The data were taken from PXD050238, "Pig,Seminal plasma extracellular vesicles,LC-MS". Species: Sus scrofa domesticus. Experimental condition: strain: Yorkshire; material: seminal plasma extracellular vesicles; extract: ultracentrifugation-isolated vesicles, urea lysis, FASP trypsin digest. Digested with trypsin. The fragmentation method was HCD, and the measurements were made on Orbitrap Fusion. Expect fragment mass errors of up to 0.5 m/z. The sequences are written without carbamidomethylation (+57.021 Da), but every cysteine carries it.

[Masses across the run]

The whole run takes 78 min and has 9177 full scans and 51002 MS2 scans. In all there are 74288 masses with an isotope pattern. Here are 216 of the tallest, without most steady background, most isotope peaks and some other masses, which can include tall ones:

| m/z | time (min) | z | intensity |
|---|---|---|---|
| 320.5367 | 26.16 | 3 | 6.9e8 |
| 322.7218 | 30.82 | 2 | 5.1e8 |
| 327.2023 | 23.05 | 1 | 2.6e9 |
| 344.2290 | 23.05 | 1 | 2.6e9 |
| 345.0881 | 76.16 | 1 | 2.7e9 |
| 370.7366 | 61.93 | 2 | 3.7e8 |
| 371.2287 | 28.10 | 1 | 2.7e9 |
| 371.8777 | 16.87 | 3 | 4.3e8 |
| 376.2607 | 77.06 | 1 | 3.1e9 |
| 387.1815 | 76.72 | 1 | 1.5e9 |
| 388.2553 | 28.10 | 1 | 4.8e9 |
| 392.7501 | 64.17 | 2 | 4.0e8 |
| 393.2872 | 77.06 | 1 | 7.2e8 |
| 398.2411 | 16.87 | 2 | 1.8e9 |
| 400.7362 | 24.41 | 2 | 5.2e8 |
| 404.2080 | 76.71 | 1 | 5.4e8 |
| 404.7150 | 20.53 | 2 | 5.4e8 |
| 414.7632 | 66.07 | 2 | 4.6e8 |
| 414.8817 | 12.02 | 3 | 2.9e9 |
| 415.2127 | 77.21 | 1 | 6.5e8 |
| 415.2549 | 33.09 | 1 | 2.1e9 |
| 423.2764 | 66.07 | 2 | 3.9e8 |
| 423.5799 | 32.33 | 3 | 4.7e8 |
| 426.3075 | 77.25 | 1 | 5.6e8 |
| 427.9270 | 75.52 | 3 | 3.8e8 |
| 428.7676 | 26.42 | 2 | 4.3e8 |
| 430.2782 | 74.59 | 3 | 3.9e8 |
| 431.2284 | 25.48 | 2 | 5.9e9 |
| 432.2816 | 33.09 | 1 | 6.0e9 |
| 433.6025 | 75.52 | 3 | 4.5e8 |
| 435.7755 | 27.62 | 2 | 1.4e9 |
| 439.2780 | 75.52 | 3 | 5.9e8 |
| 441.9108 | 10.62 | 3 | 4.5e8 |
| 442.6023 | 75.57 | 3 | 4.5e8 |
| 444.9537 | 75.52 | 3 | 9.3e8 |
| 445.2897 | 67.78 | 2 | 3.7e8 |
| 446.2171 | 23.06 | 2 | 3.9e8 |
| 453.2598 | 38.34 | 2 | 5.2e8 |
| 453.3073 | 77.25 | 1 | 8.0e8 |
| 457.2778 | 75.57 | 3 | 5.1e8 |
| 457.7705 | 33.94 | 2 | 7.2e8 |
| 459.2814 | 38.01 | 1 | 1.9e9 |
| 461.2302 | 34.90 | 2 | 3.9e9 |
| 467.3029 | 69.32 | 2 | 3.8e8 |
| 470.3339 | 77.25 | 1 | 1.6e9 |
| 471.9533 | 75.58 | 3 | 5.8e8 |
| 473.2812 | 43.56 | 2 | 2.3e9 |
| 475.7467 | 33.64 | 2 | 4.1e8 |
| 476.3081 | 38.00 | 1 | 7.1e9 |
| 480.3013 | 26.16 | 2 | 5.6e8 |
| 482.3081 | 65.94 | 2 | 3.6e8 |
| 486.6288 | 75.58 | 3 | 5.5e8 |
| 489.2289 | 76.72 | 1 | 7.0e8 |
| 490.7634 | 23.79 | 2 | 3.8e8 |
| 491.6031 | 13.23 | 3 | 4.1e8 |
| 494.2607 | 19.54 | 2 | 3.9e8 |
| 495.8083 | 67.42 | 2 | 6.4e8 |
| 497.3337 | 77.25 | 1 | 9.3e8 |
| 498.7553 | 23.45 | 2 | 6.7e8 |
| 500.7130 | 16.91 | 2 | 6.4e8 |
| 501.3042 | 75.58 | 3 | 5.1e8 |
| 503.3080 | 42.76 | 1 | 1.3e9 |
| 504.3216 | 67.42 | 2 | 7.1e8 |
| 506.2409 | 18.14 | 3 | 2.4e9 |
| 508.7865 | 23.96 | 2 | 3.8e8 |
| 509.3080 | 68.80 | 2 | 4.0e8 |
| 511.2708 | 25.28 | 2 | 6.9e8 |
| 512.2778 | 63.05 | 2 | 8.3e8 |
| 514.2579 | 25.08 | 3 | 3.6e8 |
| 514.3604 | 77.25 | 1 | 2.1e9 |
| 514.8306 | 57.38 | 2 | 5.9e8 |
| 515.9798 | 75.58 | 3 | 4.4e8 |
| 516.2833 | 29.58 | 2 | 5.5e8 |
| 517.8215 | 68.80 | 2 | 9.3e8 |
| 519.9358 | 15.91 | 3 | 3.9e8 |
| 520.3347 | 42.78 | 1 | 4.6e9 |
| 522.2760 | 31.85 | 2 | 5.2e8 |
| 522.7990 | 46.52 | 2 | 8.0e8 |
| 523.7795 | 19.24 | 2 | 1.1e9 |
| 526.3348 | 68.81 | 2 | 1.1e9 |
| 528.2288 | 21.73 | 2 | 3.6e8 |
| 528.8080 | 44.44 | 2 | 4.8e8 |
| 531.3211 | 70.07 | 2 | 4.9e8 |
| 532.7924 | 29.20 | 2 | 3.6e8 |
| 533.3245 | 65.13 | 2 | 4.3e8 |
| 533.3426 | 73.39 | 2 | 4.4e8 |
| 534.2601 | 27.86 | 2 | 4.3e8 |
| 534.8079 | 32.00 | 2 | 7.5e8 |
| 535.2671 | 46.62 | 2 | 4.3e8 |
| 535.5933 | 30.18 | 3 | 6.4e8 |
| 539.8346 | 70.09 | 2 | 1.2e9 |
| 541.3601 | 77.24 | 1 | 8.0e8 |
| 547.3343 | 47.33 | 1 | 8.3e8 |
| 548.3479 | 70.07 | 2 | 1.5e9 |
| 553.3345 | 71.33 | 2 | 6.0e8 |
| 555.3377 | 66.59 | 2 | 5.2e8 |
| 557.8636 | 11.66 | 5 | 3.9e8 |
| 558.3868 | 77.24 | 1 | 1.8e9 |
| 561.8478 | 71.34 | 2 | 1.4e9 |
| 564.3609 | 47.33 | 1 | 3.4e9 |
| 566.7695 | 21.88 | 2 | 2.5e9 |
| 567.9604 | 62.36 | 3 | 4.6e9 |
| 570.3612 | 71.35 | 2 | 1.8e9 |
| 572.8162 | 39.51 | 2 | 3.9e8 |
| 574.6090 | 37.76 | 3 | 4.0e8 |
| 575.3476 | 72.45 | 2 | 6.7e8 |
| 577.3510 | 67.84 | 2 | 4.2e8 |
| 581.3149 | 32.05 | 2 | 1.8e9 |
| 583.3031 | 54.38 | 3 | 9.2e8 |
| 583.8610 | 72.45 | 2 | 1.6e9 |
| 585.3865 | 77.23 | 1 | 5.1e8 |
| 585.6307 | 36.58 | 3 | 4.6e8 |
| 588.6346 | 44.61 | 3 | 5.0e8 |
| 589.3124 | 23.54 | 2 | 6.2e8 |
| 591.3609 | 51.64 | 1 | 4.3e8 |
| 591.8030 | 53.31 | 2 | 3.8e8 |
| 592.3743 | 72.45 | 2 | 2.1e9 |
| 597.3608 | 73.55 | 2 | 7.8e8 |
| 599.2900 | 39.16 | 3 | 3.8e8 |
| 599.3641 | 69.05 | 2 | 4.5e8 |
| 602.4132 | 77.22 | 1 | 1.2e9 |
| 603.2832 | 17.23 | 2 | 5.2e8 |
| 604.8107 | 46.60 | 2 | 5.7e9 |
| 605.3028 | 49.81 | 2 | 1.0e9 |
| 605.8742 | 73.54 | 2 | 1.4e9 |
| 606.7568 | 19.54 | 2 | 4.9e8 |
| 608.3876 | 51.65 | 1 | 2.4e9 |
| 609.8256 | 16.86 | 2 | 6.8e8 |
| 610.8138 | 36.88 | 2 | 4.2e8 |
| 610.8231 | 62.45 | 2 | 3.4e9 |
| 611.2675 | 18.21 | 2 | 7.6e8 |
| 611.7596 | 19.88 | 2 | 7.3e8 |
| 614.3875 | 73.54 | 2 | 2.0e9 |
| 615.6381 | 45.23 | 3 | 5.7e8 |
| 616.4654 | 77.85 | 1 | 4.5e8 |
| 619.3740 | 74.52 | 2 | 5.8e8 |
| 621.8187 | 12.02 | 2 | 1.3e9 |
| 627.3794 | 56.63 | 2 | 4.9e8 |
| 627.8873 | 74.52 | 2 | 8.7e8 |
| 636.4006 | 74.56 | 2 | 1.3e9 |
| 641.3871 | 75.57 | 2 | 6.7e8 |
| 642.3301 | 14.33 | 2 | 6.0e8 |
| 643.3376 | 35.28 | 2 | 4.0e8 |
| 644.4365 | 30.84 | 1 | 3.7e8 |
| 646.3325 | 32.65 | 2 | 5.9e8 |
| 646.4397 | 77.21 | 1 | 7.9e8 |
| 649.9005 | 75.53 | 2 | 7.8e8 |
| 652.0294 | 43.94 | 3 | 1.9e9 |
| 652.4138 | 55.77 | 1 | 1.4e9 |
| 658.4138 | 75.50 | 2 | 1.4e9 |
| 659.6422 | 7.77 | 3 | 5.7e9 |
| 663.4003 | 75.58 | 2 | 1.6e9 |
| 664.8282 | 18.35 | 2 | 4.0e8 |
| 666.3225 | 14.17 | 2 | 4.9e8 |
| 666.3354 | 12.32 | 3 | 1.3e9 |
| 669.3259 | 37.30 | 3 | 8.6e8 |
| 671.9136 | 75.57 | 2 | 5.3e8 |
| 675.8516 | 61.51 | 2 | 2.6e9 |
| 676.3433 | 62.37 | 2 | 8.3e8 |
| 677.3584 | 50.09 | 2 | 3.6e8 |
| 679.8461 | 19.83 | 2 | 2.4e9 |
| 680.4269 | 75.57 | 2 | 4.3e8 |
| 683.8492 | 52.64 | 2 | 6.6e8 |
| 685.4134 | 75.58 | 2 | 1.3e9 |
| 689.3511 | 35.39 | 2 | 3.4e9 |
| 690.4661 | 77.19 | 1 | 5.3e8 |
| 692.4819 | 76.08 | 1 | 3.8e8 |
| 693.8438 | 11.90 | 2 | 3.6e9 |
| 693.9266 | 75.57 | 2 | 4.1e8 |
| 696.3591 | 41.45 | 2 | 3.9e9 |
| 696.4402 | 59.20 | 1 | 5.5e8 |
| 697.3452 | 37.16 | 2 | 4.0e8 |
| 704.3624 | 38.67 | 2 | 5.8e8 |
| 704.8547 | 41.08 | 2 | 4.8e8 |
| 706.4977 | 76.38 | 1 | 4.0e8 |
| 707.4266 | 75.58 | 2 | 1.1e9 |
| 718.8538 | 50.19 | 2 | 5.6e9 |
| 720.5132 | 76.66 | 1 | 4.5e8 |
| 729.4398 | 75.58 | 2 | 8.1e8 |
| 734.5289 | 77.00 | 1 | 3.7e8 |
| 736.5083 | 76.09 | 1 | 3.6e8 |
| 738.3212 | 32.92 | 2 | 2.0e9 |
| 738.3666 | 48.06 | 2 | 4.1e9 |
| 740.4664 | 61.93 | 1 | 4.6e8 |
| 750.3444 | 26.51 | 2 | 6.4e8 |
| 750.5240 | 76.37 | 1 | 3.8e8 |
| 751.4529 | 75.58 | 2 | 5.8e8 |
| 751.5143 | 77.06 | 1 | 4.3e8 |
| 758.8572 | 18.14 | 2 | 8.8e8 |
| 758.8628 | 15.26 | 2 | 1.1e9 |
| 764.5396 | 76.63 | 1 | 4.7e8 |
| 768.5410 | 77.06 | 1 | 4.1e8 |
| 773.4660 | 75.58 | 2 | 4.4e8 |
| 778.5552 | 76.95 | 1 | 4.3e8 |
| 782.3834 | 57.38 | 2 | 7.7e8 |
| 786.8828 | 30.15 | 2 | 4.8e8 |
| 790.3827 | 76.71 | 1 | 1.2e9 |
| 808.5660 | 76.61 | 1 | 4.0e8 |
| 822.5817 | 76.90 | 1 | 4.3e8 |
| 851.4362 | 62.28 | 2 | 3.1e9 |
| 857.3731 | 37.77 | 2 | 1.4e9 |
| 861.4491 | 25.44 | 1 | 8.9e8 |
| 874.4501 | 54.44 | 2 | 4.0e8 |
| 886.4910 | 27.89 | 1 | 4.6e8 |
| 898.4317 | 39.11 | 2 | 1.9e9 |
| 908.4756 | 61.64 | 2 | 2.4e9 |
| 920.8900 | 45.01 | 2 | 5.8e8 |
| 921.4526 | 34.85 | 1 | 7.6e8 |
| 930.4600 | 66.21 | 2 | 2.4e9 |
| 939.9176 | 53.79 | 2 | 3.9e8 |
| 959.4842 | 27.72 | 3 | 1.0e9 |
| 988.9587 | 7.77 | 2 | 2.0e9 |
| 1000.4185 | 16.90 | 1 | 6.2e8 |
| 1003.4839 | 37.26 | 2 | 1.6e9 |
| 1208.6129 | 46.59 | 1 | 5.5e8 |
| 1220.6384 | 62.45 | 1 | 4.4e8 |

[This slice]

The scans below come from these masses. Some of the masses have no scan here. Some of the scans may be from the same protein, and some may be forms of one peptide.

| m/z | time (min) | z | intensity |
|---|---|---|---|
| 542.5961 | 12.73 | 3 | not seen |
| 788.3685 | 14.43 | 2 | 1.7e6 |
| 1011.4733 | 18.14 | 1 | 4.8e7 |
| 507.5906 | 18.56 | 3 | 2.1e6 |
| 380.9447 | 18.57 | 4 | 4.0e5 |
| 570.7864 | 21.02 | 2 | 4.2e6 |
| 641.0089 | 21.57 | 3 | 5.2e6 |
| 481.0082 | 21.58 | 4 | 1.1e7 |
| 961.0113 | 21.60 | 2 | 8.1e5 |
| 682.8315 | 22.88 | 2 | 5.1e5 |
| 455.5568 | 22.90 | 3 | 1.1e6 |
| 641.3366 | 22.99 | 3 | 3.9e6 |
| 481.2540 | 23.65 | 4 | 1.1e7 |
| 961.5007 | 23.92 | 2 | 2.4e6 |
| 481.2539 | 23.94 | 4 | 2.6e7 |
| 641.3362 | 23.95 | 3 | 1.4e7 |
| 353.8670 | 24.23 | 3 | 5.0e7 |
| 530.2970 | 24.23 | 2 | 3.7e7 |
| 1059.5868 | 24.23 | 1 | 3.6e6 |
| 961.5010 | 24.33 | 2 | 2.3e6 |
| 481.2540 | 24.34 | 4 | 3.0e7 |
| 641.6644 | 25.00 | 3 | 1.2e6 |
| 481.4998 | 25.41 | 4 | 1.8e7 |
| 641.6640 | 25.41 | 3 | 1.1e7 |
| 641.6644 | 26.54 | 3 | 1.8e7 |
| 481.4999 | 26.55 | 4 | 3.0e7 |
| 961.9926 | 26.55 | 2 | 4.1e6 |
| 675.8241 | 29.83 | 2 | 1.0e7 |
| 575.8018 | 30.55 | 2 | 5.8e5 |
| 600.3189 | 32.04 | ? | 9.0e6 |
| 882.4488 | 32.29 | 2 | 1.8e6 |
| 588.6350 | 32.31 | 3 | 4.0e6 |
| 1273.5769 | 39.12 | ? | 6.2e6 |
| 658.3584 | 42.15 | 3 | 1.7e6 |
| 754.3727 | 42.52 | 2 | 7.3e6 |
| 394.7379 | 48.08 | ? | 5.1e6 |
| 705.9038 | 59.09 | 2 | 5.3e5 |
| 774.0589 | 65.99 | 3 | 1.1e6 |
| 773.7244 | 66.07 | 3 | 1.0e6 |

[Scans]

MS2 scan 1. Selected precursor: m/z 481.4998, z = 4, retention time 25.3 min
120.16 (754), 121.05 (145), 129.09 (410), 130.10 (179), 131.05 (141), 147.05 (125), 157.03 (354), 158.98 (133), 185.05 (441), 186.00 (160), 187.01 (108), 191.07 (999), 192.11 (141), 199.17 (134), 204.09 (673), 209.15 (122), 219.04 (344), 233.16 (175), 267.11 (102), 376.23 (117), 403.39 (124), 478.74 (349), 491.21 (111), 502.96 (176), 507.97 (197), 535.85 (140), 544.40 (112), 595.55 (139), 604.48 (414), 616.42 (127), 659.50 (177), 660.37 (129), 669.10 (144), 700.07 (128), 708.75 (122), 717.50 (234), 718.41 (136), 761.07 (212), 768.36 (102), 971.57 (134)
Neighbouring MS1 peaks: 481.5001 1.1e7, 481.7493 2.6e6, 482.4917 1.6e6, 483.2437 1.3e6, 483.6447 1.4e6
Call: AFLASPEHVNRPIN(deam)GN(deam)GK - fairly high; AFLASPEHVN(deam)RPINGN(deam)GK - very low
The site of the modification is ambiguous.
Source protein: Glutathione S-transferase P (GSTP1, P80031)
Ions assigned for the first candidate: {"immonium F": 120.16, "y1-H2O": 129.09, "y1": 147.05, "a2": 191.07, "y2": 204.09, "b2": 219.04, "y4": 376.23, "b4 or y11+++": 403.39, "y13+++": 478.74, "y5": 491.21, "y10++ or b15+++": 535.85, "y11++ or y6": 604.48, "y12++": 669.10, "y13++": 717.50, "y14++": 761.07, "y9": 971.57}

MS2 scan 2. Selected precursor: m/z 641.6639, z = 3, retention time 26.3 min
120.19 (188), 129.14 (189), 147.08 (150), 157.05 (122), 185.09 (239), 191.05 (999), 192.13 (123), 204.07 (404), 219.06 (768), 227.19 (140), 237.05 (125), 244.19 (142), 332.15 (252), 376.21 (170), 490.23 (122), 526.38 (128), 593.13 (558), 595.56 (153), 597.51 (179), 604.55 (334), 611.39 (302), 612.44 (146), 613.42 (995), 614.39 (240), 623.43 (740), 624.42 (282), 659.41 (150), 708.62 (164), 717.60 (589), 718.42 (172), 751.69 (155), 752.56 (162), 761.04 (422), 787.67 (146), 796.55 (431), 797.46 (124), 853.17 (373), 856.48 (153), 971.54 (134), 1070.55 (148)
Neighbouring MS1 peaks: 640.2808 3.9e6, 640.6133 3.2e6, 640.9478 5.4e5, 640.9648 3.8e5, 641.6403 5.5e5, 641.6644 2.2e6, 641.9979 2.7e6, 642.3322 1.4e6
The same neutral mass as scan 1, in a different charge state. A modification may sit on another residue here, which would move the fragments between the two sites. The peaks in common include that scan's b2, y1, y2, y4, y9 and y14++.
Call: AFLASPEHVN(deam)RPINGN(deam)GK - fairly high
Source protein: Glutathione S-transferase P (GSTP1, P80031)
Ions assigned: {"y1-H2O": 129.14, "y1": 147.08, "a2": 191.05, "y2": 204.07, "b2": 219.06, "b3": 332.15, "y4": 376.21, "y5 or b5": 490.23, "b17+++": 593.13, "y11++": 604.55, "y13++ or b13++": 717.60, "y14++": 761.04, "y15++": 796.55, "y16++": 853.17, "y8": 856.48, "y9": 971.54, "y10": 1070.55}

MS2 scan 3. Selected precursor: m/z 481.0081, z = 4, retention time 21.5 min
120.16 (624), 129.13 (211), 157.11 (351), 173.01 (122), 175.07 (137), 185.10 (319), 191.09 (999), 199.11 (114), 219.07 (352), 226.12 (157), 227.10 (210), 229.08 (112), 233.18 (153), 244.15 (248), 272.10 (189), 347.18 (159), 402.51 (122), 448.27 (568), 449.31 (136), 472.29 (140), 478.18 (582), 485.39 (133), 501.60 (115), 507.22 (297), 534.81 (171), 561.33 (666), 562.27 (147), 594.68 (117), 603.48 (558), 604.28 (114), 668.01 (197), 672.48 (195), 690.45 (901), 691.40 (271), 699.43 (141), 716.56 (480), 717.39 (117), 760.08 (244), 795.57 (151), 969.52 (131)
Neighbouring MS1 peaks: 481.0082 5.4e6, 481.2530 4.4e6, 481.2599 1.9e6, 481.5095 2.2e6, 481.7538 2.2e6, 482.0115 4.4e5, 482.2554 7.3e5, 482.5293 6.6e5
Call: AFLASPEHVNRPINGNGK - high
Source protein: Glutathione S-transferase P (GSTP1, P80031)
Ions assigned: {"immonium F": 120.16, "y1-H2O": 129.13, "a2": 191.09, "b2": 219.07, "y13+++": 478.18, "y9++": 485.39, "y14+++": 507.22, "y10++": 534.81, "y11++": 603.48, "y12++": 668.01, "y7": 699.43, "y13++": 716.56, "y14++": 760.08, "y15++": 795.57, "y9": 969.52}

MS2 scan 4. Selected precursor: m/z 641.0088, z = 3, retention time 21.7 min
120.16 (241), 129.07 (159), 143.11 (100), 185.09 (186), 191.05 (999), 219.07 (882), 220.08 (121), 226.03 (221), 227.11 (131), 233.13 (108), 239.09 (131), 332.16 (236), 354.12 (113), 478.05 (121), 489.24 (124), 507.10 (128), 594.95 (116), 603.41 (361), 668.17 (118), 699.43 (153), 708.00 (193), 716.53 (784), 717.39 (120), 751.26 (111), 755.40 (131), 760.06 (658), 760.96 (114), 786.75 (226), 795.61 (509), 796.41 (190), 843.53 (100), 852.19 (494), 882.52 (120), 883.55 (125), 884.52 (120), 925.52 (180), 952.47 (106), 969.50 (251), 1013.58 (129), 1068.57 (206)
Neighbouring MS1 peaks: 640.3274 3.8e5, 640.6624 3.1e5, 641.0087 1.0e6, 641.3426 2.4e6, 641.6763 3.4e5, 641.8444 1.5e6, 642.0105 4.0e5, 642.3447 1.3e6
The same neutral mass as scan 3, in a different charge state and at about the same time. The peaks in common include scan 3's y9, y11++, y12++, y13++, y13+++, y14++, y14+++ and y15++.
Call: AFLASPEHVNRPINGNGK - high
Source protein: Glutathione S-transferase P (GSTP1, P80031)
Ions assigned: {"immonium F": 120.16, "y1-H2O": 129.07, "a2": 191.05, "b2": 219.07, "b3": 332.16, "y13+++": 478.05, "y5": 489.24, "y14+++": 507.10, "y11++": 603.41, "y12++": 668.17, "y7": 699.43, "b13-H2O++ or y13-NH3++": 708.00, "y13++": 716.53, "y14++": 760.06, "y15++": 795.61, "y16++": 852.19, "y17++": 925.52, "b9": 952.47, "y9": 969.50, "y10": 1068.57}

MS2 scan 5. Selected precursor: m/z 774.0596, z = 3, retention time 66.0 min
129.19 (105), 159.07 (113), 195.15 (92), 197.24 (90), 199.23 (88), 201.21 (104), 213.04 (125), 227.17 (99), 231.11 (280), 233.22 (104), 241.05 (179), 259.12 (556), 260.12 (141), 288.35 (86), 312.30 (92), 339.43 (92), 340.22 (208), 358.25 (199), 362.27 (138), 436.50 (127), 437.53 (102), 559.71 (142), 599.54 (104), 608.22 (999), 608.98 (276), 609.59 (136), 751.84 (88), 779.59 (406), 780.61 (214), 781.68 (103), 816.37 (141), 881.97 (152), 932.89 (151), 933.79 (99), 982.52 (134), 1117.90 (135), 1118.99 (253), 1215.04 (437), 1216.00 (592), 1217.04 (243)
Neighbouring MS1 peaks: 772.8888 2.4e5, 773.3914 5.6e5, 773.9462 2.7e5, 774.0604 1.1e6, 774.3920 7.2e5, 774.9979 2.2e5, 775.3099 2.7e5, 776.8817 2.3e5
Call: EEVVTMETWPPLKPSCLFR as its M+1 isotope - fairly high
Source protein: Glutathione S-transferase P (GSTP1, P80031)
Ions assigned: {"immonium W": 159.07, "b2": 259.12, "b3-H2O": 340.22, "b3": 358.25, "y9++": 559.71, "y10++": 608.22, "y12++": 751.84, "y6": 779.59, "y6 M+1": 780.61, "y13++": 816.37, "y9": 1117.90, "y10": 1215.04}

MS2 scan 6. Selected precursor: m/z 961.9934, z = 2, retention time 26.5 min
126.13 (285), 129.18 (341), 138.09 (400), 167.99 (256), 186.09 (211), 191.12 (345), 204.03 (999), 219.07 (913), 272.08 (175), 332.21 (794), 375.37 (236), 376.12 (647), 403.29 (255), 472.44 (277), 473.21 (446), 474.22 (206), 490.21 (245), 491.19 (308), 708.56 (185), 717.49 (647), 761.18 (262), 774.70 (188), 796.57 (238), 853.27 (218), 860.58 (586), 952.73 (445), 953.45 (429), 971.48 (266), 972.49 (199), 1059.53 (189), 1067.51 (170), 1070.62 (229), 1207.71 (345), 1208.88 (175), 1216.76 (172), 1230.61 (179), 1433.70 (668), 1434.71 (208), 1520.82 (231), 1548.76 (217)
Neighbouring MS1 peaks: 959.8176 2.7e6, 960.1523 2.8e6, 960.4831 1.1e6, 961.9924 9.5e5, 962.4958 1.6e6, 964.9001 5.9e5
Same neutral mass as scan 1, in a different charge state. Recurring here: scan 1's b2, y2, y4, y5, y9, y13++ and y14++.
Call: AFLASPEHVNRPIN(deam)GN(deam)GK - high
Source protein: Glutathione S-transferase P (GSTP1, P80031)
Ions assigned: {"y1-H2O": 129.18, "y2-H2O": 186.09, "a2": 191.12, "y2": 204.03, "b2": 219.07, "b3": 332.21, "a4": 375.37, "y4": 376.12, "b4": 403.29, "b5-H2O": 472.44, "y5-H2O": 473.21, "b5": 490.21, "y5": 491.19, "y13++": 717.49, "y14++": 761.18, "b14++": 774.70, "y15++": 796.57, "b8": 853.27, "b16++": 860.58, "p-H2O++": 952.73, "y9": 971.48, "y9 M+1": 972.49, "y10": 1070.62, "y11": 1207.71, "y11 M+1": 1208.88, "y13": 1433.70, "y13 M+1": 1434.71, "y14": 1520.82}

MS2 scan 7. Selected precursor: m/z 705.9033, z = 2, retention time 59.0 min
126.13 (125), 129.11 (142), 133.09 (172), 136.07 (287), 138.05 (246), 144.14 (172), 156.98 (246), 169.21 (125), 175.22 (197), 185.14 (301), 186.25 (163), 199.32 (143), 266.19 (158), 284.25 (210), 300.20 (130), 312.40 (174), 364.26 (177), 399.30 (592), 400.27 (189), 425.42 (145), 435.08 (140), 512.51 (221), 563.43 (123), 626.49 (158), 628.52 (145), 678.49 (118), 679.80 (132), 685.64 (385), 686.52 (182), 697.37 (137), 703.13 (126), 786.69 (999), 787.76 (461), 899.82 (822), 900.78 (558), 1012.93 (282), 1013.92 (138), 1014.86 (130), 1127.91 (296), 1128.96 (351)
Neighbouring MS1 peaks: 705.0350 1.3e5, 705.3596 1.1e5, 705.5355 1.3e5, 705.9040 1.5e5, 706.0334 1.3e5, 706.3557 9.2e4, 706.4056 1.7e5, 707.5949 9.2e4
Call: SPVDIITGGISPVR - high
Source protein: Lipopolysaccharide-responsive and beige-like anchor protein (LRBA, A0A0B8RTI4)
Ions assigned: {"y1": 175.22, "b2": 185.14, "b3-H2O": 266.19, "b3": 284.25, "b4": 399.30, "b4 M+1": 400.27, "b5": 512.51, "y6": 628.52, "y7": 685.64, "y7 M+1": 686.52, "p-H2O++": 697.37, "y8": 786.69, "y8 M+1": 787.76, "y9": 899.82, "y9 M+1": 900.78, "y10": 1012.93, "y10 M+1": 1013.92, "y11": 1127.91}

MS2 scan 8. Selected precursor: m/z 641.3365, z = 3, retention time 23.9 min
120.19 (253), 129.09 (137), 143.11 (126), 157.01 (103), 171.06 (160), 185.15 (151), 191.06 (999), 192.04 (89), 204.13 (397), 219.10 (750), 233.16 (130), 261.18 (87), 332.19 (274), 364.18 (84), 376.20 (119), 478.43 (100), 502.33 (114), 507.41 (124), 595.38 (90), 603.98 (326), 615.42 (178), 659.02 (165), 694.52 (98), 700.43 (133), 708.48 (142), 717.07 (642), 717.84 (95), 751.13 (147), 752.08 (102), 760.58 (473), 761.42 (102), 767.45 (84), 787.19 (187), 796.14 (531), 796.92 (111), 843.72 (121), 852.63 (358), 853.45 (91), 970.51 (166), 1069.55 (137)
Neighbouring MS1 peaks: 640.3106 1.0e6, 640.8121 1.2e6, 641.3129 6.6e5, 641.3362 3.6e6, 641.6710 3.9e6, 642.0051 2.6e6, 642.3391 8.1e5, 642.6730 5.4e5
Relative to scan 2, the neutral mass is about 0.98 Da lighter. Recurring here: scan 2's b2, b3, y2, y4, y14++ and y15++.
Call: AFLASPEHVNRPINGN(deam)GK - fairly high
Source protein: Glutathione S-transferase P (GSTP1, P80031)
Ions assigned: {"immonium F": 120.19, "y1-H2O": 129.09, "a2": 191.06, "y2": 204.13, "b2": 219.10, "b3": 332.19, "y4": 376.20, "y13+++ or b13+++": 478.43, "y14+++": 507.41, "y11++": 603.98, "y7": 700.43, "b13++ or y13++": 717.07, "y14++": 760.58, "y15++": 796.14, "y16++": 852.63, "y9": 970.51, "y10": 1069.55}

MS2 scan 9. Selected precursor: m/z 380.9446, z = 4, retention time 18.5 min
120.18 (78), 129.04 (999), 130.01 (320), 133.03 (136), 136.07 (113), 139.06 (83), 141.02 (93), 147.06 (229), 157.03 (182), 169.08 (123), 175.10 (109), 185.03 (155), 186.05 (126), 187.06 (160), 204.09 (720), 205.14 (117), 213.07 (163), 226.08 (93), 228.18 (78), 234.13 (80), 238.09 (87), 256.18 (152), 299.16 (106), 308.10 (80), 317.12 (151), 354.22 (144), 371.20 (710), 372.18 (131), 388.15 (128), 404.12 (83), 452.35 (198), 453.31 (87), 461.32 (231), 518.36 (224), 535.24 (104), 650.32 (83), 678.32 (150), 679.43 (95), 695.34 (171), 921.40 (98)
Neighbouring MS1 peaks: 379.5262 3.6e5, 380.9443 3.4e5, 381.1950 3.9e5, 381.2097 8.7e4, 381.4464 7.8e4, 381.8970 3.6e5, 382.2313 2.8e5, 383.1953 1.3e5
Call: RVDFCKDPDAIGK - high
Source protein: Caspase-6 (CASP6, A0A0B8S0B0)
Ions assigned: {"immonium F": 120.18, "y1-H2O or a1": 129.04, "y1": 147.06, "y2-NH3": 187.06, "y2": 204.09, "a2": 228.18, "b2-H2O": 238.09, "b2": 256.18, "y3-H2O": 299.16, "b7+++": 308.10, "y3": 317.12, "b3-NH3": 354.22, "b3": 371.20, "b3 M+1": 372.18, "y4": 388.15, "b6++": 404.12, "b7-H2O++": 452.35, "b7++": 461.32, "b4": 518.36, "a5 or b11-H2O++": 650.32, "b5": 678.32, "b7": 921.40}

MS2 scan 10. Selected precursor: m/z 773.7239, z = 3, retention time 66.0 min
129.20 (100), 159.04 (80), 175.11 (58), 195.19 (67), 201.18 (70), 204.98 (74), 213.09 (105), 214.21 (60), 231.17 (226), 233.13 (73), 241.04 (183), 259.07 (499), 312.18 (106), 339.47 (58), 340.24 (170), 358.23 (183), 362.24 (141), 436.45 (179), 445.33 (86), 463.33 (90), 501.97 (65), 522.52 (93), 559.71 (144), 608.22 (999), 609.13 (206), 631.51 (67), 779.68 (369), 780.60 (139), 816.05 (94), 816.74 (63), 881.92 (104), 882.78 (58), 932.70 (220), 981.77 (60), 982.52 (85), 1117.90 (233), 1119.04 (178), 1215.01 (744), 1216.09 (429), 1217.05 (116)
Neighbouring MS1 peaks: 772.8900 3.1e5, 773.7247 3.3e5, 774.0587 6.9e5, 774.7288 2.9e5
Call: EEVVTMETWPPLKPSCLFR - fairly high
Source protein: Glutathione S-transferase P (GSTP1, P80031)
Ions assigned: {"y1": 175.11, "b2": 259.07, "b3-H2O": 340.24, "b3": 358.23, "y9++": 559.71, "y10++": 608.22, "y6": 779.68, "y6 M+1": 780.60, "y13++": 816.05, "y14++": 881.92, "y16++": 981.77, "y9": 1117.90, "y9 M+1": 1119.04, "y10": 1215.01, "y10 M+1": 1216.09}

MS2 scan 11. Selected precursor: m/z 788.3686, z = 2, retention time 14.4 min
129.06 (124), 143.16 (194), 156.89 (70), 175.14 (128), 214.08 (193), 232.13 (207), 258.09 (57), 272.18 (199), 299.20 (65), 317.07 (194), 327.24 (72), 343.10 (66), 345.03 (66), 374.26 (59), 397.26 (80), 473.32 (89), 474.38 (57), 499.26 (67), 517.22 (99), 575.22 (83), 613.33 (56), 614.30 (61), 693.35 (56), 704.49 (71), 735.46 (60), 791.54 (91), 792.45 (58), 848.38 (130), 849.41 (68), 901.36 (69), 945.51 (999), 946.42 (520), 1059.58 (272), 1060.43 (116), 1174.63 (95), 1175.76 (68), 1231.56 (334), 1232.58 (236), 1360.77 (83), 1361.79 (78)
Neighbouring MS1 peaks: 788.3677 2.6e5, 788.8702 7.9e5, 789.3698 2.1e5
Call: SSGIGDNPGSETTTPR - high
Source protein: Lipopolysaccharide-responsive and beige-like anchor protein (LRBA, A0A0B8RTI4)
Ions assigned: {"b2 or y1": 175.14, "b3-H2O": 214.08, "b3": 232.13, "y2": 272.18, "a4": 317.07, "b4-H2O": 327.24, "a5": 374.26, "y9++": 473.32, "b6-H2O": 499.26, "b6": 517.22, "y5": 575.22, "b7-H2O": 613.33, "b7-NH3": 614.30, "y6": 704.49, "y7": 791.54, "y7 M+1": 792.45, "y8": 848.38, "y8 M+1": 849.41, "y9": 945.51, "y9 M+1": 946.42, "y10": 1059.58, "y10 M+1": 1060.43, "y11": 1174.63, "y11 M+1": 1175.76, "y12": 1231.56, "y12 M+1": 1232.58}

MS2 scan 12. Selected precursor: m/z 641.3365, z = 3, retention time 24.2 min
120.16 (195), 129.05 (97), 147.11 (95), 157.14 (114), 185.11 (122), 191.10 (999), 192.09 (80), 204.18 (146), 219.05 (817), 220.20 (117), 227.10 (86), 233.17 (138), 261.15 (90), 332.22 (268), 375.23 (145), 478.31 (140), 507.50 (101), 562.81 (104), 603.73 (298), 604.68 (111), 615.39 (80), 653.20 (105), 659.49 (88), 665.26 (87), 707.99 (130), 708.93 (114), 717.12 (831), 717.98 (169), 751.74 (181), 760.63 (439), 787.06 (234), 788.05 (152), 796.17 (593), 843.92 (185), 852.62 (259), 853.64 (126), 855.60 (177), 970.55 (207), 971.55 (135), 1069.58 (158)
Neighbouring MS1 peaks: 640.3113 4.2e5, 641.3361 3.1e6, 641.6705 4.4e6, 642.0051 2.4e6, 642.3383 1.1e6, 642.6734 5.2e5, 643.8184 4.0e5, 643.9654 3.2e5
Same precursor as scan 8 and at about the same time. A modification may sit on another residue here, which would move the fragments between the two sites. Recurring here: that scan's b3, y2, y9, y10, y14++, y14+++, y15++ and y16++.
Call: AFLASPEHVN(deam)RPINGNGK - medium; AFLASPEHVNRPIN(deam)GNGK - very low
The site of the modification is ambiguous.
Source protein: Glutathione S-transferase P (GSTP1, P80031)
Ions assigned for the first candidate: {"immonium F": 120.16, "y1-H2O": 129.05, "y1": 147.11, "a2": 191.10, "y2": 204.18, "b2": 219.05, "b3": 332.22, "y4": 375.23, "y14+++": 507.50, "y12-H2O++": 659.49, "y13-H2O++": 707.99, "y13++": 717.12, "y14++": 760.63, "y15-H2O++": 787.06, "y15++": 796.17, "y16++": 852.62, "y8": 855.60, "y9": 970.55, "y9 M+1": 971.55, "y10": 1069.58}

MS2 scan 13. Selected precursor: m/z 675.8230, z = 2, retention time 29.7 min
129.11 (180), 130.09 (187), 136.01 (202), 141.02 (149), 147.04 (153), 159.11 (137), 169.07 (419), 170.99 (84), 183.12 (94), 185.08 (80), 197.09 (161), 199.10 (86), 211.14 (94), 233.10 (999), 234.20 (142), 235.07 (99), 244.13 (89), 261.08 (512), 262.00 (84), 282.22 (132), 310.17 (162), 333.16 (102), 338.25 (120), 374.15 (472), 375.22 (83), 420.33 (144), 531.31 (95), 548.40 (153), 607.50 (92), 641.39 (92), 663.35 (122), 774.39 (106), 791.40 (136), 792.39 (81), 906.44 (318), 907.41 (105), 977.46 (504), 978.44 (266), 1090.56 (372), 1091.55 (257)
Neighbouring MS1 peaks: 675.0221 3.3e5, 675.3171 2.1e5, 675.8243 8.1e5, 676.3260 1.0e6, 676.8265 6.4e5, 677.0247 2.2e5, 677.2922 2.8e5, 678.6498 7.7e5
Call: M(ox)LLADQDQSWK - high
Source protein: Glutathione S-transferase P (GSTP1, P80031)
Ions assigned: {"y1-H2O": 129.11, "y1-NH3": 130.09, "y1": 147.04, "immonium W": 159.11, "a2": 233.10, "b2-NH3": 244.13, "b2": 261.08, "y2": 333.16, "b3": 374.15, "b3 M+1": 375.22, "y3": 420.33, "y4-NH3": 531.31, "y4": 548.40, "y5": 663.35, "y6-NH3": 774.39, "y6": 791.40, "y6 M+1": 792.39, "y7": 906.44, "y7 M+1": 907.41, "y8": 977.46, "y8 M+1": 978.44, "y9": 1090.56, "y9 M+1": 1091.55}

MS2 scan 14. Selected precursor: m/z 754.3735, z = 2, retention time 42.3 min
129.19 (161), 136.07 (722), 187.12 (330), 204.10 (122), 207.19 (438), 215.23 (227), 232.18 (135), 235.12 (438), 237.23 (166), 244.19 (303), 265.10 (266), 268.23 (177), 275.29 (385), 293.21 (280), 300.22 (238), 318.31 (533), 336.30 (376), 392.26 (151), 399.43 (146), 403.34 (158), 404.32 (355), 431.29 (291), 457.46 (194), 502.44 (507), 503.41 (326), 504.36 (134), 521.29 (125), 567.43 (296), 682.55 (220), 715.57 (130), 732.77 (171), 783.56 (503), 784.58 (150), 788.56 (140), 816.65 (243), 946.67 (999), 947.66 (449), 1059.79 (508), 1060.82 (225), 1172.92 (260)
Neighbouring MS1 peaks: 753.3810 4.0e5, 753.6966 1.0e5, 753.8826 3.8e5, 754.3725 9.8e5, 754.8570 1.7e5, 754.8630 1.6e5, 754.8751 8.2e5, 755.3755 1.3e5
Call: YATLIYTN(deam)YEAGK - high
Source protein: Glutathione S-transferase P (GSTP1, P80031)
Ions assigned: {"y1-H2O": 129.19, "y2": 204.10, "a2": 207.19, "b2": 235.12, "y3": 275.29, "b3-H2O": 318.31, "b3": 336.30, "y7++": 392.26, "y4": 404.32, "b4-H2O": 431.29, "y5": 567.43, "y6": 682.55, "y7": 783.56, "y7 M+1": 784.58, "y8": 946.67, "y8 M+1": 947.66, "y9": 1059.79, "y9 M+1": 1060.82, "y10": 1172.92}

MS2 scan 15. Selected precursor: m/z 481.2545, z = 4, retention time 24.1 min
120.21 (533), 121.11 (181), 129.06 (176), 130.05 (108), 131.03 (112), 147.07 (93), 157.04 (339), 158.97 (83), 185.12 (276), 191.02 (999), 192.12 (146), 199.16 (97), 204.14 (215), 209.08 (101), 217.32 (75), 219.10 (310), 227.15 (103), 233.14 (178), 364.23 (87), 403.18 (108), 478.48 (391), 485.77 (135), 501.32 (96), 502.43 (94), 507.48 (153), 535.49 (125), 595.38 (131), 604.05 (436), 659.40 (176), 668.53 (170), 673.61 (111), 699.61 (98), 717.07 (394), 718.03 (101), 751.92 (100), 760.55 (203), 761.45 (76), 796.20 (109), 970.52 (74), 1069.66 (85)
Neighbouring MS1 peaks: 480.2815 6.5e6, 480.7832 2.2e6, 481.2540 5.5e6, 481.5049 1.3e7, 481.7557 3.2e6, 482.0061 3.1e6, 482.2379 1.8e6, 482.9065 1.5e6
Call: AFLASPEHVNRPINGN(deam)GK - low; AFLASPEHVNRPIN(deam)GNGK - very low; AFLASPEHVN(deam)RPINGNGK - very low
The site of the modification is ambiguous.
Source protein: Glutathione S-transferase P (GSTP1, P80031)
Ions assigned for the first candidate: {"immonium F": 120.21, "y1-H2O": 129.06, "y1": 147.07, "a2": 191.02, "y2": 204.14, "b2": 219.10, "b4": 403.18, "y13+++ or b13+++": 478.48, "y9++": 485.77, "y14+++": 507.48, "y10++ or b15+++": 535.49, "y11++": 604.05, "y12-H2O++": 659.40, "y12++": 668.53, "y13++ or b13++": 717.07, "y14++": 760.55, "y15++": 796.20, "y9": 970.52, "y10": 1069.66}

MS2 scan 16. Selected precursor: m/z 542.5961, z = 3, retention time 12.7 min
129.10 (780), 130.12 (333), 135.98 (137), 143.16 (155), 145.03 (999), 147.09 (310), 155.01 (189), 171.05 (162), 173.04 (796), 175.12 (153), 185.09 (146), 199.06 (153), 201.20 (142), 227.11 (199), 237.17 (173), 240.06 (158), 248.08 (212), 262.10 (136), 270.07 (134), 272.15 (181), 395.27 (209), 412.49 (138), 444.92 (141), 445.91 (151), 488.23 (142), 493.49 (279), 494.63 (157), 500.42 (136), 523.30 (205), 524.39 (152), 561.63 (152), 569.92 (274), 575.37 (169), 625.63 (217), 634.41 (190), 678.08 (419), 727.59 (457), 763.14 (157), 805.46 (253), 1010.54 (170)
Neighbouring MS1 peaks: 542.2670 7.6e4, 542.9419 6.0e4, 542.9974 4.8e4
Call: TAVSEKDDQEGAFTK - high
Source protein: Bleomycin hydrolase (A0A481BM67)
Ions assigned: {"y1-H2O": 129.10, "a2": 145.03, "y1": 147.09, "b2-H2O": 155.01, "b2": 173.04, "y2": 248.08, "y5++": 262.10, "b3": 272.15, "y3": 395.27, "b5": 488.23, "y5": 523.30, "y10++": 569.92, "y11++": 634.41, "y12++": 678.08, "y13++": 727.59, "y14++": 763.14, "y9": 1010.54}

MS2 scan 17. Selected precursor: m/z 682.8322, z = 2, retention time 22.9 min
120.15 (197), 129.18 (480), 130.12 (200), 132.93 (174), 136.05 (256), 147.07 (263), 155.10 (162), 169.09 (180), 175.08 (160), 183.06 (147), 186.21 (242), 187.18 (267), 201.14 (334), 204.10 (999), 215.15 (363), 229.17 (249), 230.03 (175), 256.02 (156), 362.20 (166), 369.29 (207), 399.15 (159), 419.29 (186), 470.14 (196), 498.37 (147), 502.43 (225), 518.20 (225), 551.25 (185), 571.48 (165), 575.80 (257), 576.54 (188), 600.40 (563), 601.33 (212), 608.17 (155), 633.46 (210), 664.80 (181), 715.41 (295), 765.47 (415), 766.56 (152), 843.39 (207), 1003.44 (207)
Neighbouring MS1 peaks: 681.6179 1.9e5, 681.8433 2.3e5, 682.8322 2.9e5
Relative to scan 9, this peptide measures about 156.10 Da lighter. Shared peaks include scan 9's y1 and y2. Moved by the same mass: that scan's b3 to 215.15 (b2 here), b4 to 362.20 (b3 here), b7 to 765.47 (b6 here).
Call: VDFCKDPDAIGK - high
Source protein: Caspase-6 (CASP6, A0A0B8S0B0)
Ions assigned: {"immonium F": 120.15, "y1-H2O": 129.18, "y1": 147.07, "y2-H2O": 186.21, "a2 or y2-NH3": 187.18, "y2": 204.10, "b2": 215.15, "b3": 362.20, "y9++": 502.43, "y10++": 575.80, "y6": 600.40, "y6 M+1": 601.33, "y11++ or b5-NH3": 633.46, "y7": 715.41, "b6": 765.47, "b6 M+1": 766.56, "y8": 843.39, "y9": 1003.44}

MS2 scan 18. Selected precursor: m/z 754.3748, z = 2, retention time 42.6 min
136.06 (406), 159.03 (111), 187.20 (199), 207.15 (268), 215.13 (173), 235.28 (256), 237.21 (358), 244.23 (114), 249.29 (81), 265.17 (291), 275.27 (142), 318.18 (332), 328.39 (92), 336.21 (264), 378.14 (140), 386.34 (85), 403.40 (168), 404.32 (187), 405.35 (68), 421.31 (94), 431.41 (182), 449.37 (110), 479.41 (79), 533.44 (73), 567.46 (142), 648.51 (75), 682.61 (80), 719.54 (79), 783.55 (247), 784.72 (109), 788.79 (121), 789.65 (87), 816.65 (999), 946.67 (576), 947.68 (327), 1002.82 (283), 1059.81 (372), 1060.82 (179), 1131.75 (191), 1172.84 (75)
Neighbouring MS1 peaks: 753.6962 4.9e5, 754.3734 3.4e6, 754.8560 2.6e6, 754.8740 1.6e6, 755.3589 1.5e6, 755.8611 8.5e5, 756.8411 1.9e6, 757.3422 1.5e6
Same precursor as scan 14 and at about the same time. Shared peaks include that scan's y3, y4, y5, y6, y7, y8, y9 and y10.
Call: YATLIYTN(deam)YEAGK - high
Source protein: Glutathione S-transferase P (GSTP1, P80031)
Ions assigned: {"y2-NH3": 187.20, "a2": 207.15, "b2": 235.28, "y3": 275.27, "b3-H2O": 318.18, "b3": 336.21, "y4-H2O": 386.34, "y4": 404.32, "y4 M+1": 405.35, "a4": 421.31, "b4-H2O": 431.41, "b4": 449.37, "y5": 567.46, "y6": 682.61, "y7": 783.55, "y7 M+1": 784.72, "y8": 946.67, "y8 M+1": 947.68, "y9": 1059.81, "y9 M+1": 1060.82, "y10": 1172.84}

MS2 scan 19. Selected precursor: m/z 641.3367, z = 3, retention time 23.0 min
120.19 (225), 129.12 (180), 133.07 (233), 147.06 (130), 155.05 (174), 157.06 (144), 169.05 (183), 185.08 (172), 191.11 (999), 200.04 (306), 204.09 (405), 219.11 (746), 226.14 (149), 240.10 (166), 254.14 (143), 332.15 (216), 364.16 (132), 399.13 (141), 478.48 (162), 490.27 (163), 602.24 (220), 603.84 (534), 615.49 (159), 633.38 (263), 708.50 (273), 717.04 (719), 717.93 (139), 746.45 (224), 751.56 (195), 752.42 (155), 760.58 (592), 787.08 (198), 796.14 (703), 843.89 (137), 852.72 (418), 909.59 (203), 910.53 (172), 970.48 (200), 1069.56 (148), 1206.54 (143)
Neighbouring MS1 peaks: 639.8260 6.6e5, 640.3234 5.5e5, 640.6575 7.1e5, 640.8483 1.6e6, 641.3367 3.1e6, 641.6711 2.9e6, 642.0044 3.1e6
The same precursor as scan 8. The peaks in common include scan 8's b3, y2, y9, y10, y11++, y14++, y15++ and y16++.
Call: AFLASPEHVNRPINGN(deam)GK - medium; AFLASPEHVNRPIN(deam)GNGK - very low
The site of the modification is ambiguous.
Source protein: Glutathione S-transferase P (GSTP1, P80031)
Ions assigned for the first candidate: {"immonium F": 120.19, "y1-H2O": 129.12, "y1": 147.06, "a2": 191.11, "y2": 204.09, "b2": 219.11, "b3": 332.15, "y13+++ or b13+++": 478.48, "y5 or b5": 490.27, "y11++": 603.84, "y13++ or b13++": 717.04, "y14-H2O++": 751.56, "y14++": 760.58, "y15-H2O++": 787.08, "y15++": 796.14, "y16++": 852.72, "y9": 970.48, "y10": 1069.56, "y11": 1206.54}

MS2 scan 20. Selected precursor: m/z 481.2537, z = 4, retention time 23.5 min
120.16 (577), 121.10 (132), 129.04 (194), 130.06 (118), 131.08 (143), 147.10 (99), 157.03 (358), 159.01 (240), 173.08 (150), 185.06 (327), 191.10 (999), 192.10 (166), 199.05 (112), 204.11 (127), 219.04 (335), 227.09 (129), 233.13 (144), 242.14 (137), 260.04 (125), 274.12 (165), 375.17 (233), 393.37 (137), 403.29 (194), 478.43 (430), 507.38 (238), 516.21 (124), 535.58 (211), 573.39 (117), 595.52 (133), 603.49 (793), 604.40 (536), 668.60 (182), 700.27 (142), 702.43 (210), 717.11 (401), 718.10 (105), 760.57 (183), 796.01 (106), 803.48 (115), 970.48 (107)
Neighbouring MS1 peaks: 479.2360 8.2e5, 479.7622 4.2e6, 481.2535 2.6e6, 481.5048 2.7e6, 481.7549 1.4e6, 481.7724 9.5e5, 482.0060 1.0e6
The same neutral mass as scan 8, at another charge and at about the same time. A modification may sit on another residue here, which would move the fragments between the two sites. Shared peaks include that scan's b2, y2, y7, y9, y14++, y14+++ and y15++.
Call: AFLASPEHVNRPIN(deam)GNGK - medium; AFLASPEHVN(deam)RPINGNGK - very low; AFLASPEHVNRPINGN(deam)GK - very low
The site of the modification is ambiguous.
Source protein: Glutathione S-transferase P (GSTP1, P80031)
Ions assigned for the first candidate: {"immonium F": 120.16, "y1-H2O": 129.04, "y1": 147.10, "a2": 191.10, "y2": 204.11, "b2": 219.04, "y4": 375.17, "b4": 403.29, "y13+++ or b13+++": 478.43, "y14+++": 507.38, "y12++": 668.60, "y7": 700.27, "b13++ or y13++": 717.11, "y14++": 760.57, "y15++": 796.01, "y9": 970.48}

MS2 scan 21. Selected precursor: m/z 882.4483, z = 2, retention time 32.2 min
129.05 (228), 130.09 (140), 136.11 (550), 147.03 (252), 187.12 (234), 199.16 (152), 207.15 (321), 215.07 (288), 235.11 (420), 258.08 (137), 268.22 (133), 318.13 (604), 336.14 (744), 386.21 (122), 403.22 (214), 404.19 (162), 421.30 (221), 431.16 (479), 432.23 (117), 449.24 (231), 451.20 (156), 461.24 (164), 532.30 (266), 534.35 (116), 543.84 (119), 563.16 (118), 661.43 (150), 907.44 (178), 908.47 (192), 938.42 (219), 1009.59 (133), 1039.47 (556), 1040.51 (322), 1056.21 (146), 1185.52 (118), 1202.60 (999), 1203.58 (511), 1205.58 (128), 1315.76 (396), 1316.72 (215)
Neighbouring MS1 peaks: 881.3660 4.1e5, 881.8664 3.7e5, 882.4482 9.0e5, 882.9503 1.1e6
Relative to scan 18, this peptide measures about 256.15 Da heavier. The peaks in common include scan 18's b2, b3 and b4. Shifted by that mass: scan 18's y6 to 938.42 (y8 here), y7 to 1039.47 (y9 here), y8 to 1202.60 (y10 here), y9 to 1315.76 (y11 here).
Call: YATLIYTNYEAGKEK - high
Source protein: Glutathione S-transferase P (GSTP1, P80031)
Ions assigned: {"y1-H2O": 129.05, "y1": 147.03, "a2": 207.15, "b2": 235.11, "y2-H2O": 258.08, "b3-H2O": 318.13, "b3": 336.14, "y3-H2O": 386.21, "y3": 404.19, "a4": 421.30, "b4-H2O": 431.16, "b4-H2O M+1": 432.23, "b4": 449.24, "y4": 461.24, "y5": 532.30, "a5": 534.35, "y6": 661.43, "y8": 938.42, "y9": 1039.47, "y9 M+1": 1040.51, "y10-NH3": 1185.52, "y10": 1202.60, "y10 M+1": 1203.58, "y11": 1315.76, "y11 M+1": 1316.72}

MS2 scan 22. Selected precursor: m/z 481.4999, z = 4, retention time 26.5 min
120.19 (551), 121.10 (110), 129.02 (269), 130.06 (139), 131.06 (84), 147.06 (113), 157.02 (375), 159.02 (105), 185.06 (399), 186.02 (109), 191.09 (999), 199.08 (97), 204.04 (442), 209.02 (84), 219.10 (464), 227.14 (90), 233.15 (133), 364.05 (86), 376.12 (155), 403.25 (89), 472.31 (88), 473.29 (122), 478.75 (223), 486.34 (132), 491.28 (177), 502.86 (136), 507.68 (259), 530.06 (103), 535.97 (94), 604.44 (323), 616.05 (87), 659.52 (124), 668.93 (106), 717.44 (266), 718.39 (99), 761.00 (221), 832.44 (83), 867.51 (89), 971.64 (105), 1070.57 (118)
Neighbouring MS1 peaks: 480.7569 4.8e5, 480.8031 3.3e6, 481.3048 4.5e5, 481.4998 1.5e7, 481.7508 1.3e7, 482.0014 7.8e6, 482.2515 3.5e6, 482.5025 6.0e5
The same precursor as scan 1. The peaks in common include scan 1's b2, y1, y2, y4, y5, y9, y12++ and y14++.
Call: AFLASPEHVNRPIN(deam)GN(deam)GK - fairly high
Source protein: Glutathione S-transferase P (GSTP1, P80031)
Ions assigned: {"immonium F": 120.19, "y1-H2O": 129.02, "y1": 147.06, "a2": 191.09, "y2": 204.04, "b2": 219.10, "y4": 376.12, "b4": 403.25, "y13+++ or b13+++": 478.75, "y9++": 486.34, "y5": 491.28, "y14+++": 507.68, "y10++": 535.97, "y11++ or y6": 604.44, "y12++": 668.93, "y14++": 761.00, "y9": 971.64, "y10": 1070.57}

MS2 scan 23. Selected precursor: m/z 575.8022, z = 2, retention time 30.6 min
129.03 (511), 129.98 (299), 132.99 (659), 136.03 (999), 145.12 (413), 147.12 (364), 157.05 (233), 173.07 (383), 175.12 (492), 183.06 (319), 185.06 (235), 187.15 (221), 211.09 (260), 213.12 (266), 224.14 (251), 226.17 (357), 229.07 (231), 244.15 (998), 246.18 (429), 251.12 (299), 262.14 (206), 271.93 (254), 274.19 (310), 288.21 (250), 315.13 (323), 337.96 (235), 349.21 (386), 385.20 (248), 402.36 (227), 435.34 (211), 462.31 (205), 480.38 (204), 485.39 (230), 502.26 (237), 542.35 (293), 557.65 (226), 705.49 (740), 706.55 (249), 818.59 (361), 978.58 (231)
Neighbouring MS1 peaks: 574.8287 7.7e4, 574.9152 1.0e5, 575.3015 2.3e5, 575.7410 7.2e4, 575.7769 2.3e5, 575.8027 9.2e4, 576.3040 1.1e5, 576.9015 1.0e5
Call: ATCLYGQLPK - high
Source protein: a variant or close relative of Glutathione S-transferase P (GSTP1, P80031)
Ions assigned: {"y1-H2O": 129.03, "immonium Y": 136.03, "a2": 145.12, "y1": 147.12, "b2": 173.07, "y2-H2O": 226.17, "y2": 244.15, "y5++": 271.93, "b3-H2O": 315.13, "y4": 485.39, "y5": 542.35, "y6": 705.49, "y6 M+1": 706.55, "y7": 818.59, "y8": 978.58}

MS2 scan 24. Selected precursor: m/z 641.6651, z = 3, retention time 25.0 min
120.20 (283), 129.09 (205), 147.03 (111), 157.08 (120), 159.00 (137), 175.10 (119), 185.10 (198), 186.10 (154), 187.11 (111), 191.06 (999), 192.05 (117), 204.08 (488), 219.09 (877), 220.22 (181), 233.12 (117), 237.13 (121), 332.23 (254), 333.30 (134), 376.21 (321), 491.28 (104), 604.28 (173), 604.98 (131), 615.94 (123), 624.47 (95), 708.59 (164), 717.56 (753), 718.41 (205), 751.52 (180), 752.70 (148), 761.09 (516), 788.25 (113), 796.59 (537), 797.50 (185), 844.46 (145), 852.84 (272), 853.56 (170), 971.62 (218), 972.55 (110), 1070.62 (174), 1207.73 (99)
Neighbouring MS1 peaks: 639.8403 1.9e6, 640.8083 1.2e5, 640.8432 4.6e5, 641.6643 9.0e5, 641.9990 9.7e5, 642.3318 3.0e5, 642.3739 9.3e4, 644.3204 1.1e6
Same neutral mass as scan 6, at another charge. The peaks in common include scan 6's y4, y5, y9, y10, y11, y13++, y14++ and y15++.
Call: AFLASPEHVNRPIN(deam)GN(deam)GK - medium; AFLASPEHVN(deam)RPINGN(deam)GK - very low
The site of the modification is ambiguous.
Source protein: Glutathione S-transferase P (GSTP1, P80031)
Ions assigned for the first candidate: {"immonium F": 120.20, "y1-H2O": 129.09, "y1": 147.03, "a2": 191.06, "y2": 204.08, "b2": 219.09, "b3": 332.23, "y4": 376.21, "y5": 491.28, "y6": 604.28, "y13++": 717.56, "y14++": 761.09, "y15++": 796.59, "y16++": 852.84, "y9": 971.62, "y9 M+1": 972.55, "y10": 1070.62, "y11": 1207.73}

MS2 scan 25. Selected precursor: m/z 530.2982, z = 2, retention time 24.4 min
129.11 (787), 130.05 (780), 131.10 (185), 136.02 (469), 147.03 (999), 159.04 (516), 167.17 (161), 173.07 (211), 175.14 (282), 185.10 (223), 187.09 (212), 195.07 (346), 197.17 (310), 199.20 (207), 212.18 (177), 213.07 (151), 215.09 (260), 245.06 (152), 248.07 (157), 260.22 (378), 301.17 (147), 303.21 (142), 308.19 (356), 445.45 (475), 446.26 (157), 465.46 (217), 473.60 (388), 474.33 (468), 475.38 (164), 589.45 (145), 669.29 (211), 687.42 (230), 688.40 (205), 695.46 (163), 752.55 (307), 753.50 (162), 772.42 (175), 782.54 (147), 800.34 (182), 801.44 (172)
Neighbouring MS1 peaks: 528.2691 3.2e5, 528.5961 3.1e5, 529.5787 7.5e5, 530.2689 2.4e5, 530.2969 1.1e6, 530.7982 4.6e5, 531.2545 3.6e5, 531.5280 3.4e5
Call: LGHYDTLIK - high
Source protein: Protein S100-A12 (S100A12, P80310)
Ions assigned: {"y1-H2O": 129.11, "immonium Y": 136.02, "y1": 147.03, "y2": 260.22, "b3": 308.19, "y7++": 445.45, "y4": 474.33, "y4 M+1": 475.38, "y5": 589.45, "b6-H2O": 669.29, "b6": 687.42, "y6": 752.55, "y6 M+1": 753.50, "b7-H2O": 782.54, "b7": 800.34}

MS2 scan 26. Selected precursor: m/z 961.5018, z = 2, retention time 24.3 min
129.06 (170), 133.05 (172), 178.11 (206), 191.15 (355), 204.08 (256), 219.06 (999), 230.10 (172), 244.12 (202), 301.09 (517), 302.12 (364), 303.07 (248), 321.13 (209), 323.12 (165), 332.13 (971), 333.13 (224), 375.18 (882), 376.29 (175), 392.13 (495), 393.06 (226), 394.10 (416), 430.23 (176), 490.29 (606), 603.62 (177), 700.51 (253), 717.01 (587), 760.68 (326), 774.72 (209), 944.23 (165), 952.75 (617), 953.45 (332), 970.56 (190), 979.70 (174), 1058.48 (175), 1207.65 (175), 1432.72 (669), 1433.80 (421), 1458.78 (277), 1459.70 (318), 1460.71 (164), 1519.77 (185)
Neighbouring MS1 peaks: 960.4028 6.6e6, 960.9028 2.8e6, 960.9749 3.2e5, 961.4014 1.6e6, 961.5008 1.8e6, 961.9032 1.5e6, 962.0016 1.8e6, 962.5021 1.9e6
The same neutral mass as scan 8, at another charge and at about the same time. A modification may sit on another residue here, which would move the fragments between the two sites. Recurring here: that scan's b2, b3, y2, y7, y9 and y14++.
Call: AFLASPEHVNRPIN(deam)GNGK - fairly high
Source protein: Glutathione S-transferase P (GSTP1, P80031)
Ions assigned: {"y1-H2O": 129.06, "a2": 191.15, "y2": 204.08, "b2": 219.06, "y3-NH3": 301.09, "b3": 332.13, "y4": 375.18, "y4 M+1": 376.29, "b5 or y5": 490.29, "y7": 700.51, "y13++ or b13++": 717.01, "y14++": 760.68, "p-H2O++": 952.75, "y9": 970.56, "y13": 1432.72, "y13 M+1": 1433.80, "y14": 1519.77}

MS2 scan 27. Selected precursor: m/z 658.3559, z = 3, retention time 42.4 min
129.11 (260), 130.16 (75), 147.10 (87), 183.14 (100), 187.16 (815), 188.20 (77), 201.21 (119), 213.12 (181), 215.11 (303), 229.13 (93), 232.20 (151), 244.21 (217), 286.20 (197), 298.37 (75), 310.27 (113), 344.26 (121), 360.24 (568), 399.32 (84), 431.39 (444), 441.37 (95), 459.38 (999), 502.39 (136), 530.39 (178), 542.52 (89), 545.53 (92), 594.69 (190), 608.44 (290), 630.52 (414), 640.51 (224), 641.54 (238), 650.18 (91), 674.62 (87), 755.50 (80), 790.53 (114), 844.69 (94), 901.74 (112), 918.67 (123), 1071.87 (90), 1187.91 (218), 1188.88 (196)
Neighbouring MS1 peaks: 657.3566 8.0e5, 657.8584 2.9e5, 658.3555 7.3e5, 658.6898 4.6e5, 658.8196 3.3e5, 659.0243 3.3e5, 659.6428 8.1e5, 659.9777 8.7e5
Call: TITLEVEPSDTIENVKGK - fairly high
Source protein: Polyubiquitin-C (UBC, P0CG68)
Ions assigned: {"y1-H2O": 129.11, "y1": 147.10, "a2": 187.16, "b2": 215.11, "b3-H2O": 298.37, "y4": 431.39, "y9++": 502.39, "a5": 530.39, "y5": 545.53, "y11++": 594.69, "b12-H2O++": 641.54, "y12-H2O++ or b12++": 650.18, "y6": 674.62, "y11": 1187.91, "y11 M+1": 1188.88}

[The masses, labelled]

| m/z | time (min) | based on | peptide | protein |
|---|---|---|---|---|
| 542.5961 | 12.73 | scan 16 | TAVSEKDDQEGAFTK | Bleomycin hydrolase (A0A481BM67) |
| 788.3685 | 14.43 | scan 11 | SSGIGDNPGSETTTPR | LRBA |
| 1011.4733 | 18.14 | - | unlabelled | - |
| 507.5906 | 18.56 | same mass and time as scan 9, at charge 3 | RVDFCKDPDAIGK | CASP6 |
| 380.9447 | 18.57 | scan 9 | RVDFCKDPDAIGK | CASP6 |
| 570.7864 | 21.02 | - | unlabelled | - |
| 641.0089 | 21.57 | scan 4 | AFLASPEHVNRPINGNGK | GSTP1 |
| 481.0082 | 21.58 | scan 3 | AFLASPEHVNRPINGNGK | GSTP1 |
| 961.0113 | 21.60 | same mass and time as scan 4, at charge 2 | AFLASPEHVNRPINGNGK | GSTP1 |
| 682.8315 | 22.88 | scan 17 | VDFCKDPDAIGK | CASP6 |
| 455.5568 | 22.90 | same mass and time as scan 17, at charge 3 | VDFCKDPDAIGK | CASP6 |
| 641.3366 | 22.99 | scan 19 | AFLASPEHVNRPINGN(deam)GK (site uncertain) | GSTP1 |
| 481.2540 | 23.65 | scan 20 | AFLASPEHVNRPIN(deam)GNGK (site uncertain) | GSTP1 |
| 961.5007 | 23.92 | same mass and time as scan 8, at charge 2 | AFLASPEHVNRPINGN(deam)GK | GSTP1 |
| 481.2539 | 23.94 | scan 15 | AFLASPEHVNRPINGN(deam)GK (site uncertain) | GSTP1 |
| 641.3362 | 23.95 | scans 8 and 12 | AFLASPEHVNRPINGN(deam)GK | GSTP1 |
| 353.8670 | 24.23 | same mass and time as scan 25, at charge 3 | LGHYDTLIK | S100A12 |
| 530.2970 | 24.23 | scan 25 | LGHYDTLIK | S100A12 |
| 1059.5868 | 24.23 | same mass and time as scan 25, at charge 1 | LGHYDTLIK | S100A12 |
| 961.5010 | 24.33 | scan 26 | AFLASPEHVNRPIN(deam)GNGK | GSTP1 |
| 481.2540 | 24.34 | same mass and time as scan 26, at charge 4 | AFLASPEHVNRPIN(deam)GNGK | GSTP1 |
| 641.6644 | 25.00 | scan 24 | AFLASPEHVNRPIN(deam)GN(deam)GK (site uncertain) | GSTP1 |
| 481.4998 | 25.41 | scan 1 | AFLASPEHVNRPIN(deam)GN(deam)GK (site uncertain) | GSTP1 |
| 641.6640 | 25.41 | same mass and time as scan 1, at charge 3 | AFLASPEHVNRPIN(deam)GN(deam)GK (site uncertain) | GSTP1 |
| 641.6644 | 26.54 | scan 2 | AFLASPEHVN(deam)RPINGN(deam)GK | GSTP1 |
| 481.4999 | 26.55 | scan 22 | AFLASPEHVNRPIN(deam)GN(deam)GK | GSTP1 |
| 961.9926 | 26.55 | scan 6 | AFLASPEHVNRPIN(deam)GN(deam)GK | GSTP1 |
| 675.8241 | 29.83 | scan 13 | M(ox)LLADQDQSWK | GSTP1 |
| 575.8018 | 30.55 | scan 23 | ATCLYGQLPK | a variant or close relative of GSTP1 |
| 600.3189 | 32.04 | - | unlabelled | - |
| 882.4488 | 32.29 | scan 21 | YATLIYTNYEAGKEK | GSTP1 |
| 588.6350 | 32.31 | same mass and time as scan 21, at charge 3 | YATLIYTNYEAGKEK | GSTP1 |
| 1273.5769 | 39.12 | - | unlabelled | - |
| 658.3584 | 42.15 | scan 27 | TITLEVEPSDTIENVKGK | UBC |
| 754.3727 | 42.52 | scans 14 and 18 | YATLIYTN(deam)YEAGK | GSTP1 |
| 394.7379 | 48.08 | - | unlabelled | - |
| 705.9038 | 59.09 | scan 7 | SPVDIITGGISPVR | LRBA |
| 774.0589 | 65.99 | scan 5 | EEVVTMETWPPLKPSCLFR as its M+1 isotope | GSTP1 |
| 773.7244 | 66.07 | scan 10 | EEVVTMETWPPLKPSCLFR | GSTP1 |

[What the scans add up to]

- Scans 1, 2, 3, 4, 5, 6, 8, 10, 12, 13, 14, 15, 18, 19, 20, 21, 22, 23, 24 and 26: 6 peptides of Glutathione S-transferase P (GSTP1, P80031) or of its close relatives.
- Scans 7 and 11: 2 peptides of Lipopolysaccharide-responsive and beige-like anchor protein (LRBA, A0A0B8RTI4). These scans cover residues 1489-1502 and 2667-2682 of its 2855 residues.
- Scans 9 and 17: 2 peptides of Caspase-6 (CASP6, A0A0B8S0B0). These scans cover residues 257-269 of its 289 residues.